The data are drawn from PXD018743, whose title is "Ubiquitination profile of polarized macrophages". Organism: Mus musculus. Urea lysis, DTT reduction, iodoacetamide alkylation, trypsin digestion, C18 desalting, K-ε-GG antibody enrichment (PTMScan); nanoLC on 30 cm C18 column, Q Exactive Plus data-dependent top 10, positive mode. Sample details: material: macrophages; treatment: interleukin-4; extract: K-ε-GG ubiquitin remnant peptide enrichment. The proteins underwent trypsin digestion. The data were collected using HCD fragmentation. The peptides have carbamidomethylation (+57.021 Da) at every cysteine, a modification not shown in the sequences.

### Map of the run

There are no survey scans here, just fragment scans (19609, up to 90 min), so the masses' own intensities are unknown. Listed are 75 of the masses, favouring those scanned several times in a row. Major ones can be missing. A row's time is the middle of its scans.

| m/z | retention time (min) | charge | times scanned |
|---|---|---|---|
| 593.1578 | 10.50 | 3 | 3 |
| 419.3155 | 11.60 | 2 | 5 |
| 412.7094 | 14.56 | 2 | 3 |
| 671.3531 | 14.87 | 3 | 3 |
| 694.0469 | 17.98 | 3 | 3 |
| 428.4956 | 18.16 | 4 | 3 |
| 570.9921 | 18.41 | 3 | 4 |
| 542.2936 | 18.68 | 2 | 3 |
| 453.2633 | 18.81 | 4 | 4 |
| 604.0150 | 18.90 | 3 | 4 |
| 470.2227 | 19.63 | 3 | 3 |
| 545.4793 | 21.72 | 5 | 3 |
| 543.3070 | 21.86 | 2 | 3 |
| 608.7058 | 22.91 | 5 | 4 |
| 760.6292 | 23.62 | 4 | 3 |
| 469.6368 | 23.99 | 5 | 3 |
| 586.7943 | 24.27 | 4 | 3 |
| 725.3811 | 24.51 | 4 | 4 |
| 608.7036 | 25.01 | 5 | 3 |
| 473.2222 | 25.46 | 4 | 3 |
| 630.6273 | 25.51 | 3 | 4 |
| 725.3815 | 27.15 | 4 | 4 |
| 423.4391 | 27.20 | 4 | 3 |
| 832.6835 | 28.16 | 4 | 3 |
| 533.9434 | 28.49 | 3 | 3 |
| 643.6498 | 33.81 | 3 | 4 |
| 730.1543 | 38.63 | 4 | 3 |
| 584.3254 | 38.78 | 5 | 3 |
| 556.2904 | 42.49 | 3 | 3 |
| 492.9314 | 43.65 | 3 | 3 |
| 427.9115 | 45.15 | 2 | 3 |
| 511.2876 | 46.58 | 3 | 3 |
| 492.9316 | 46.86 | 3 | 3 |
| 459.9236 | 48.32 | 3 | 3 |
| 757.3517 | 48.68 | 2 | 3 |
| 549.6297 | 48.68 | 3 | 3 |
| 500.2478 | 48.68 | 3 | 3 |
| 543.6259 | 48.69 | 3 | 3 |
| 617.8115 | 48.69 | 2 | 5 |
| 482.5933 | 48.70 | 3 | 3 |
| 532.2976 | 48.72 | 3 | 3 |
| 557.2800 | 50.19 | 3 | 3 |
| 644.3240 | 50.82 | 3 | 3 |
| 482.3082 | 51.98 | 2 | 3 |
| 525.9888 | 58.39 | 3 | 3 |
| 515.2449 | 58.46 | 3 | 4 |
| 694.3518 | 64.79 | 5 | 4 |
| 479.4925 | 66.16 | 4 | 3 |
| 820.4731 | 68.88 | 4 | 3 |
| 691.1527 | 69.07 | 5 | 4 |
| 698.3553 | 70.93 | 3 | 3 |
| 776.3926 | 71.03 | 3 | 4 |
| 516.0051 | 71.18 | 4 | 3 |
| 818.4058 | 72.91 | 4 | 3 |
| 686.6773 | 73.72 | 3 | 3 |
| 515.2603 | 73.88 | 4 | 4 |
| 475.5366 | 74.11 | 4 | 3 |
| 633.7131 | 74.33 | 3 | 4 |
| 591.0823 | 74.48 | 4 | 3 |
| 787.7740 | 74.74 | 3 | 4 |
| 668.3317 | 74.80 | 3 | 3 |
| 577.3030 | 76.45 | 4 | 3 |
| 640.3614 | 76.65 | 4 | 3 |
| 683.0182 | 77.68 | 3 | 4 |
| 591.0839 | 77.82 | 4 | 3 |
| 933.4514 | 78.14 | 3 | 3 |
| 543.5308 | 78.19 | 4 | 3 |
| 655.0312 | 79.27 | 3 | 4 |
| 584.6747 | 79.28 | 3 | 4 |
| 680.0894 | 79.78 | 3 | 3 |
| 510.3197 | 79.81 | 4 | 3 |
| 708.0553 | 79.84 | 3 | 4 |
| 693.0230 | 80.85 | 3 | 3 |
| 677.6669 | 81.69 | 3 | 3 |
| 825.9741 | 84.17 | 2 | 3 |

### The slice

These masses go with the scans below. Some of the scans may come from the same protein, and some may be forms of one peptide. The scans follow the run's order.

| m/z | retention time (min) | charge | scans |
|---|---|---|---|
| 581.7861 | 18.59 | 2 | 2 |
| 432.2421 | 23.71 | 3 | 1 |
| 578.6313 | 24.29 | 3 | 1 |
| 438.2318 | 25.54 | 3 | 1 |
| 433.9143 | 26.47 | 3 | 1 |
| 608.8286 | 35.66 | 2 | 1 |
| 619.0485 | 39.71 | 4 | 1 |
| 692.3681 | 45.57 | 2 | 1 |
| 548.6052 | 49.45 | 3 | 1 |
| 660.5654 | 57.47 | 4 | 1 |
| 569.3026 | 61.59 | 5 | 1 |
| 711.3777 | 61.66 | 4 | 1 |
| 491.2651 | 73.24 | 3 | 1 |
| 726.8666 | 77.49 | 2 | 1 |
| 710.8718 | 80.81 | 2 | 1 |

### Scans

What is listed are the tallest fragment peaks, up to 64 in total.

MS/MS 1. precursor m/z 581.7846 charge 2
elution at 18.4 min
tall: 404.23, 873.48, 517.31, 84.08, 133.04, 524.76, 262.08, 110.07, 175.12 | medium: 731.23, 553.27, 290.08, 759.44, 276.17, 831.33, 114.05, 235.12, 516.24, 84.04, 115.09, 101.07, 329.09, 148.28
Assignments: 175.12 (y_1), 276.17 (y_2), 404.23 (y_3), 517.31 (y_4), 759.44 (y_5), 873.48 (y_6), 290.08 (b_2), 133.04 (a_1), 262.08 (a_2), 84.04 (imm(E-H2O)), 101.07 (imm(Q))
Leading candidate: CENK[GG]IQTR
Reliability: 99%

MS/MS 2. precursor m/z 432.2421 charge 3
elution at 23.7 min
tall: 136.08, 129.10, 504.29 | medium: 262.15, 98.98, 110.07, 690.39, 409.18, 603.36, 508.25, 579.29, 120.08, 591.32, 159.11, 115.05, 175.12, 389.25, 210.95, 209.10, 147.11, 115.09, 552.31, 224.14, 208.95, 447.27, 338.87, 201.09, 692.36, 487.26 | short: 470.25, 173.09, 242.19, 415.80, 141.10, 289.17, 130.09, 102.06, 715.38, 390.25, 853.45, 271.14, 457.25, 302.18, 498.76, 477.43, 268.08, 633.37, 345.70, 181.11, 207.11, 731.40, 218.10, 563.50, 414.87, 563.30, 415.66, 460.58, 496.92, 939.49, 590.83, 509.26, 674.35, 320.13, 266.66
Assignments: 175.12 (y_1), 262.15 (y_2), 504.29 (y_3), 603.36 (y_4), 302.18 (y_4^2), 690.39 (y_5), 345.70 (y_5^2), 853.45 (y_6), 591.32 (y_9^2), 242.19 (b_2), 692.36 (b_6), 487.26 (y_3-NH3), 674.35 (b_6-H2O), 102.06 (imm(E)), 136.08 (imm(Y))
Leading candidate: LKEAYSVK[GG]SR
Reliability: 99%

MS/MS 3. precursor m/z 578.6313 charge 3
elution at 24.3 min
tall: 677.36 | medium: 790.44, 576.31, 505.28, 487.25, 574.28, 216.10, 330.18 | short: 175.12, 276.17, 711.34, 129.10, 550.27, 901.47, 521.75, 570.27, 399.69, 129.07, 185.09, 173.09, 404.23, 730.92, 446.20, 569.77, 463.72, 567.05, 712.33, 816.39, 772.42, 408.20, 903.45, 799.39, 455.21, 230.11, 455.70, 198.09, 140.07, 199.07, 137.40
Assignments: 175.12 (y_1), 276.17 (y_2), 404.23 (y_3), 505.28 (y_4), 576.31 (y_5), 677.36 (y_6), 790.44 (y_7), 230.11 (b_2), 816.39 (b_6), 487.25 (y_4-H2O), 330.18 (y_6-H2O^2), 772.42 (y_7-H2O), 901.47 (y_8-NH3), 711.34 (b_5-H2O), 712.33 (b_5-NH3), 399.69 (b_6-H2O^2), 463.72 (b_7-H2O^2), 173.09 (internal-TA), 198.09 (internal-QS-H2O), 216.10 (internal-QS)
Leading candidate: QTK[GG]EQSQLTATQTR
Reliability: 99%

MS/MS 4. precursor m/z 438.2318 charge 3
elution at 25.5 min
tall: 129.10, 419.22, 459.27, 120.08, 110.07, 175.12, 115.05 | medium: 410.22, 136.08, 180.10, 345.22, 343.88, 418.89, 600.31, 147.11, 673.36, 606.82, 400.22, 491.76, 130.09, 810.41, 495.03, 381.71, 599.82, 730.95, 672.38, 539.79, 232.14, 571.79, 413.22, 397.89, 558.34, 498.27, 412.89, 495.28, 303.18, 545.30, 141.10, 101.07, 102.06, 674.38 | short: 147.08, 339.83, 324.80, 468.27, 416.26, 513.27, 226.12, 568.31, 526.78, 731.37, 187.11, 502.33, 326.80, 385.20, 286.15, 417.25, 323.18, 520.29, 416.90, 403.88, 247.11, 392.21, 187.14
Assignments: 175.12 (y_1), 232.14 (y_2), 345.22 (y_3), 459.27 (y_4), 558.34 (y_5), 673.36 (y_6), 810.41 (y_7), 526.78 (y_8^2), 600.31 (y_9^2), 568.31 (y_9-CH4SO^2), 416.90 (precursor-CH4SO^3), 110.07 (imm(H))
Leading candidate: LM[Oxidation]K[GG]HDVNLGR
Reliability: 99%

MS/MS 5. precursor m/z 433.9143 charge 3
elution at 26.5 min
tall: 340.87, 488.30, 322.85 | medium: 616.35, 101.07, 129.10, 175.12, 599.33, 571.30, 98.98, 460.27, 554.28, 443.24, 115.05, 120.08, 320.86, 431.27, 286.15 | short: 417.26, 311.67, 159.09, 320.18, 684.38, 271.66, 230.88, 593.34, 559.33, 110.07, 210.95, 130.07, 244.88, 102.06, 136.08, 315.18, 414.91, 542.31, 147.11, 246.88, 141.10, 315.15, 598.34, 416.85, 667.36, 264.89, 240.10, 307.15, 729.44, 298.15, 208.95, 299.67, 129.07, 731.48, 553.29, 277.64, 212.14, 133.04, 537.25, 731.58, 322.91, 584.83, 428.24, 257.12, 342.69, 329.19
Assignments: 175.12 (y_1), 417.26 (y_2), 488.30 (y_3), 616.35 (y_4), 729.44 (y_5), 315.18 (b_2), 443.24 (b_3), 571.30 (b_4), 286.15 (b_4^2), 684.38 (b_5), 598.34 (y_4-H2O), 599.33 (y_4-NH3), 298.15 (b_2-NH3), 553.29 (b_4-H2O), 554.28 (b_4-NH3), 277.64 (b_4-NH3^2), 667.36 (b_5-NH3), 428.24 (precursor-NH3^3), 101.07 (imm(Q)), 159.09 (imm(W))
Leading candidate: KWQQLQAK[GG]R
Reliability: 99%

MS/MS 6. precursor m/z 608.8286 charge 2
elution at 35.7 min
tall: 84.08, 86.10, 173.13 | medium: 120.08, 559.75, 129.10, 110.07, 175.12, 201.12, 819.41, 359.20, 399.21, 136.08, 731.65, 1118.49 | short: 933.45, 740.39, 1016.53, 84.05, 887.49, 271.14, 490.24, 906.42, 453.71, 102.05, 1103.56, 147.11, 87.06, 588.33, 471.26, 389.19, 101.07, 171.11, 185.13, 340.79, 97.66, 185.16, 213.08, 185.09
Assignments: 175.12 (y_1), 359.20 (y_3), 490.24 (y_4), 819.41 (y_6), 933.45 (y_7), 1103.56 (y_9), 171.11 (b_2), 86.10 (imm(L/I)), 87.06 (imm(N))
Leading candidate: IGLNSK[GG]MPSR
Reliability: 99%

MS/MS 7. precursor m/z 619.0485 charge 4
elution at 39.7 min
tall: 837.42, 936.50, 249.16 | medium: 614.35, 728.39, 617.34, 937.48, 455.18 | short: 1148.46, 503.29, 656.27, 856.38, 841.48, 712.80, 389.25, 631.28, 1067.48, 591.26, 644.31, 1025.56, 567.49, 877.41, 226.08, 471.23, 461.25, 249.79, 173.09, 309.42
Assignments: 389.25 (y_2), 503.29 (y_3), 617.34 (y_4), 837.42 (y_6), 936.50 (y_7), 644.31 (b_5), 856.38 (b_7), 1067.48 (b_9), 591.26 (b_10^2), 712.80 (b_12^2), 249.16 (a_2), 471.23 (internal-NNK[GG])
Leading candidate: YLTEHPDPNNENIVGYNNK[GG]K
Reliability: 98%

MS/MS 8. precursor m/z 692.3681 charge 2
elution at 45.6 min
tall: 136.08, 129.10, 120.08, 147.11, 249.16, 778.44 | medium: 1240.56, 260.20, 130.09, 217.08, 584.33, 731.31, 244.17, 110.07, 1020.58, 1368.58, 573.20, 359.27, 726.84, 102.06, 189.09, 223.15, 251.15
Assignments: 147.11 (y_1), 260.20 (y_2), 359.27 (y_3), 778.44 (y_6), 1020.58 (y_7), 584.33 (y_8^2), 217.08 (b_2), 129.10 (y_1-H2O), 130.09 (y_1-NH3), 189.09 (a_2), 120.08 (imm(F)), 136.08 (imm(Y))
Leading candidate: TDFK[GG]QYQVLK
Reliability: 99%

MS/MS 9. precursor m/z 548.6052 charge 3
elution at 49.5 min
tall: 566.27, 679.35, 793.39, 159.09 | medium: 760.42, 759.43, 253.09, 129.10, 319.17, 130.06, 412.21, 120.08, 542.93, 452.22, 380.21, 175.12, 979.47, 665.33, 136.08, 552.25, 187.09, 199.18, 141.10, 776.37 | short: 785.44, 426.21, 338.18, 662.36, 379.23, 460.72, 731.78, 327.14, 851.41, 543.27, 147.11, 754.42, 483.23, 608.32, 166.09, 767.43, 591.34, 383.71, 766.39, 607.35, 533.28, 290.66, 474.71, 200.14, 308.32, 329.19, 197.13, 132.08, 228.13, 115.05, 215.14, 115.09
Assignments: 175.12 (y_1), 338.18 (y_2), 452.22 (y_3), 566.27 (y_4), 679.35 (y_5), 793.39 (y_6), 979.47 (y_7), 253.09 (b_2), 552.25 (b_4), 665.33 (b_5), 851.41 (b_6), 426.21 (b_6^2), 483.23 (b_7^2), 776.37 (y_6-NH3), 474.71 (b_7-NH3^2), 542.93 (precursor-NH3^3), 200.14 (internal-NL-CO), 228.13 (internal-NL), 136.08 (imm(Y)), 159.09 (imm(W))
Leading candidate: HDGK[GG]LWNLNNYR
Reliability: 99%

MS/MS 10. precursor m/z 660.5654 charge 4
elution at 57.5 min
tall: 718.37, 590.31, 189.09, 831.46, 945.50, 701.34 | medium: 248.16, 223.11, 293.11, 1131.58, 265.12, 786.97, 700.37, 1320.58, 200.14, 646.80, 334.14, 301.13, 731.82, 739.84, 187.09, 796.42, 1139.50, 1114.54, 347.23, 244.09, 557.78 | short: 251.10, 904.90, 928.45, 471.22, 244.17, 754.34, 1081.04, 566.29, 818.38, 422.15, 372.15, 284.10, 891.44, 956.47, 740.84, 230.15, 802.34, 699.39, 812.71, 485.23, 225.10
Assignments: 248.16 (y_2), 347.23 (y_3), 590.31 (y_5), 718.37 (y_6), 831.46 (y_7), 945.50 (y_8), 1131.58 (y_9), 566.29 (y_9^2), 189.09 (b_2), 904.90 (b_14^2), 230.15 (y_2-H2O), 700.37 (y_6-H2O), 701.34 (y_6-NH3), 557.78 (y_9-NH3^2), 334.14 (b_3-H2O), 223.11 (internal-SY-CO), 244.09 (internal-NE), 251.10 (internal-SY), 265.12 (internal-YE-CO), 293.11 (internal-YE), 301.13 (internal-WN), 372.15 (internal-QNE), 422.15 (internal-YEE), 471.22 (internal-QNEV), 485.23 (internal-LQNE)
Leading candidate: TSYEEFTHK[GG]DGVWNLQNEVTK
Reliability: 90%

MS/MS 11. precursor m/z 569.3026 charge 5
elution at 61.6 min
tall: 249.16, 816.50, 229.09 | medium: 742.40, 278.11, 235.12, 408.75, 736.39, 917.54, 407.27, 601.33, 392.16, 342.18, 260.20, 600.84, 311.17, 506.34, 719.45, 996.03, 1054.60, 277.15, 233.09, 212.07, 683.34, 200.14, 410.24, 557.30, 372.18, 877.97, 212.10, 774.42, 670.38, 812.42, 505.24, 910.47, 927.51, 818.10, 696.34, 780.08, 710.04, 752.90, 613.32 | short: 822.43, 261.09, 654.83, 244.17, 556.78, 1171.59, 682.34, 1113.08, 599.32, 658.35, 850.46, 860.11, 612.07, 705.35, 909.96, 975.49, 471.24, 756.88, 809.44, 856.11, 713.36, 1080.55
Assignments: 260.20 (y_2), 407.27 (y_3), 506.34 (y_4), 719.45 (y_6), 816.50 (y_7), 408.75 (y_7^2), 917.54 (y_8), 1054.60 (y_9), 752.90 (y_12^2), 809.44 (y_13^2), 877.97 (y_14^2), 927.51 (y_15^2), 996.03 (y_16^2), 710.04 (y_17^3), 1113.08 (y_18^2), 742.40 (y_18^3), 780.08 (y_19^3), 818.10 (y_20^3), 856.11 (y_21^3), 910.47 (y_22^3), 277.15 (b_2), 505.24 (b_4), 613.32 (b_10^2), 600.84 (y_10-NH3^2), 249.16 (a_2), 212.10 (internal-PN), 229.09 (internal-NN), 235.12 (internal-PH), 278.11 (internal-YN), 311.17 (internal-PNV), 342.18 (internal-NNL), 372.18 (internal-PHH), 392.16 (internal-YNN), 410.24 (internal-PNVV), 601.33 (y_10-NH3^2+i)
Leading candidate: LYNNLPHHVHLTWYHTPNVVFIK
Reliability: 99%

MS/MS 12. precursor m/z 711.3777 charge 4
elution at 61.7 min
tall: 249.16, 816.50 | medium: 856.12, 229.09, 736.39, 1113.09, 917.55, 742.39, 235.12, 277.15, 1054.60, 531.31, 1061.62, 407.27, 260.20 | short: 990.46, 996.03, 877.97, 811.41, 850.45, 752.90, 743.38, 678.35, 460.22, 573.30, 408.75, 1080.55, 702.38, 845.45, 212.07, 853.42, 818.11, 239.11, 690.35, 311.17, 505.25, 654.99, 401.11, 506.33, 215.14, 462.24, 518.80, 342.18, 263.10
The same neutral mass as scan 11, in a different charge state and at about the same time. Recurring here: scan 11's y_9, y_12^2, y_14^2, y_16^2, y_18^2, y_18^3, y_20^3 and y_21^3.
Assignments: 260.20 (y_2), 407.27 (y_3), 506.33 (y_4), 816.50 (y_7), 408.75 (y_7^2), 917.55 (y_8), 1054.60 (y_9), 702.38 (y_11^2), 752.90 (y_12^2), 877.97 (y_14^2), 996.03 (y_16^2), 1113.09 (y_18^2), 742.39 (y_18^3), 818.11 (y_20^3), 856.12 (y_21^3), 277.15 (b_2), 505.25 (b_4), 518.80 (y_9-H2O^2), 249.16 (a_2), 215.14 (internal-LT), 229.09 (internal-NN), 235.12 (internal-PH), 239.11 (internal-HT), 311.17 (internal-PNV), 342.18 (internal-NNL)
Leading candidate: LYNNLPHHVHLTWYHTPNVVFIK
Reliability: 99%

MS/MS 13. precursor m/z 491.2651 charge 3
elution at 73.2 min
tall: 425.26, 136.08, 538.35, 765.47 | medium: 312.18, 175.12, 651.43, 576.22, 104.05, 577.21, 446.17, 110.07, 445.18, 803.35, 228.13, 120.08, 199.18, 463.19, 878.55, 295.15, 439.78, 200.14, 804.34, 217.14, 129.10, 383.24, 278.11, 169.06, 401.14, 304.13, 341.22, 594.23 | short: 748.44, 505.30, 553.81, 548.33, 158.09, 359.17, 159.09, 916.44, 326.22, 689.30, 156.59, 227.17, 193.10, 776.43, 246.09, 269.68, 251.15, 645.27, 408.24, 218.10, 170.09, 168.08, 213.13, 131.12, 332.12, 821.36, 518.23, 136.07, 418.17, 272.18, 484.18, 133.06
Assignments: 175.12 (y_1), 312.18 (y_2), 156.59 (y_2^2), 425.26 (y_3), 213.13 (y_3^2), 538.35 (y_4), 269.68 (y_4^2), 651.43 (y_5), 326.22 (y_5^2), 765.47 (y_6), 383.24 (y_6^2), 878.55 (y_7), 439.78 (y_7^2), 505.30 (y_8^2), 463.19 (b_4), 594.23 (b_5), 821.36 (b_7), 295.15 (y_2-NH3), 408.24 (y_3-NH3), 748.44 (y_6-NH3), 553.81 (y_9-NH3^2), 168.08 (b_2-H2O), 169.06 (b_2-NH3), 332.12 (b_3-NH3), 445.18 (b_4-H2O), 446.17 (b_4-NH3), 576.22 (b_5-H2O), 577.21 (b_5-NH3), 689.30 (b_6-H2O), 803.35 (b_7-H2O), 916.44 (b_8-H2O), 158.09 (a_2), 199.18 (internal-LL-CO), 200.14 (internal-LN-CO), 218.10 (internal-NM-CO), 227.17 (internal-LL), 228.13 (internal-LN), 246.09 (internal-NM), 251.15 (internal-IH), 278.11 (internal-YN), 341.22 (internal-LNL), 359.17 (internal-NML), 104.05 (imm(M)), 110.07 (imm(H)), 136.08 (imm(Y))
Leading candidate: QGYNMLNLLIHR
Reliability: 99%

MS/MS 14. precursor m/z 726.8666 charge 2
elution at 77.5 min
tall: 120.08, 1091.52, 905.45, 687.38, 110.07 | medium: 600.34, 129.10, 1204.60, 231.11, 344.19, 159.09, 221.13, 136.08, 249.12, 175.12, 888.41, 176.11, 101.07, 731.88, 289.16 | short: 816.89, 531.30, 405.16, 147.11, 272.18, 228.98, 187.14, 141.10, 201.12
Assignments: 175.12 (y_1), 289.16 (y_2), 600.34 (y_5), 687.38 (y_6), 344.19 (y_6^2), 905.45 (y_7), 1091.52 (y_8), 1204.60 (y_9), 249.12 (b_2), 888.41 (y_7-NH3), 231.11 (b_2-H2O), 221.13 (a_2), 120.08 (imm(F)), 159.09 (imm(W))
Leading candidate: FTLWW[Dioxidation]SPTINR
Reliability: 90%

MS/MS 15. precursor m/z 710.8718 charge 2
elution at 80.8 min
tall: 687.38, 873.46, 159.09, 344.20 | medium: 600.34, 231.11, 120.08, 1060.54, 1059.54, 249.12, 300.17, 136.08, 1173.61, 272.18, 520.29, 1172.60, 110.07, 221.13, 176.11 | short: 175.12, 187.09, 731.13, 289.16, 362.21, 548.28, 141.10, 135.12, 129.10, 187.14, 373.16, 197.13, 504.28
Relative to scan 14, this peptide measures about 31.99 Da lighter. Shared peaks include scan 14's b_2, y_1, y_2, y_5, y_6 and y_6^2. Moved by the same mass: scan 14's y_7 to 873.46, y_8 to 1059.54.
Assignments: 175.12 (y_1), 289.16 (y_2), 600.34 (y_5), 687.38 (y_6), 344.20 (y_6^2), 873.46 (y_7), 1059.54 (y_8), 249.12 (b_2), 362.21 (b_3), 548.28 (b_4), 231.11 (b_2-H2O), 221.13 (a_2), 520.29 (a_4), 272.18 (internal-LW-CO), 300.17 (internal-LW), 373.16 (internal-WW), 120.08 (imm(F)), 159.09 (imm(W)), 1060.54 (y_8+i)
Leading candidate: FTLWWSPTINR
Reliability: 99%

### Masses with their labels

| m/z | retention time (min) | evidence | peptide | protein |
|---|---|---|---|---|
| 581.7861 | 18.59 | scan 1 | CENK[GG]IQTR | Prpf8 |
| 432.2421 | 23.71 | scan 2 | LKEAYSVK[GG]SR | Prpf8 |
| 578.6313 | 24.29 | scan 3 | QTK[GG]EQSQLTATQTR | Prpf8 |
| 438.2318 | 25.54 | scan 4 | LM[Oxidation]K[GG]HDVNLGR | Prpf8 |
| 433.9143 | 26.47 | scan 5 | KWQQLQAK[GG]R | Prpf8 |
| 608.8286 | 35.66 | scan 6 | IGLNSK[GG]MPSR | Prpf8 |
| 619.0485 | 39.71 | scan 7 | YLTEHPDPNNENIVGYNNK[GG]K | Prpf8 |
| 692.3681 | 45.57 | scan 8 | TDFK[GG]QYQVLK | Prpf8 |
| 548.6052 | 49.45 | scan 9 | HDGK[GG]LWNLNNYR | Prpf8 |
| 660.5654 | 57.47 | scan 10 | TSYEEFTHK[GG]DGVWNLQNEVTK | Prpf8 |
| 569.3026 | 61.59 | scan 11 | LYNNLPHHVHLTWYHTPNVVFIK | Prpf8 |
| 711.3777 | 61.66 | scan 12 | LYNNLPHHVHLTWYHTPNVVFIK | Prpf8 |
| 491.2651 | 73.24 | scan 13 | QGYNMLNLLIHR | Prpf8 |
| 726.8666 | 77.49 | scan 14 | FTLWW[Dioxidation]SPTINR | Prpf8 |
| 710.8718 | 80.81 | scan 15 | FTLWWSPTINR | Prpf8 |

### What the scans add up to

- Scans 1, 2, 3, 4, 5, 6, 7, 8, 9, 10, 11, 12, 13, 14 and 15: 13 peptides of Pre-mRNA-processing-splicing factor 8 (Prpf8, Q99PV0). These scans cover residues 36-44, 319-341, 499-510, 846-855, 1113-1132, 1142-1151, 1202-1222, 1291-1298, 1301-1310, 1440-1449, 1460-1471, 1534-1544 and 2032-2045 of its 2335 residues.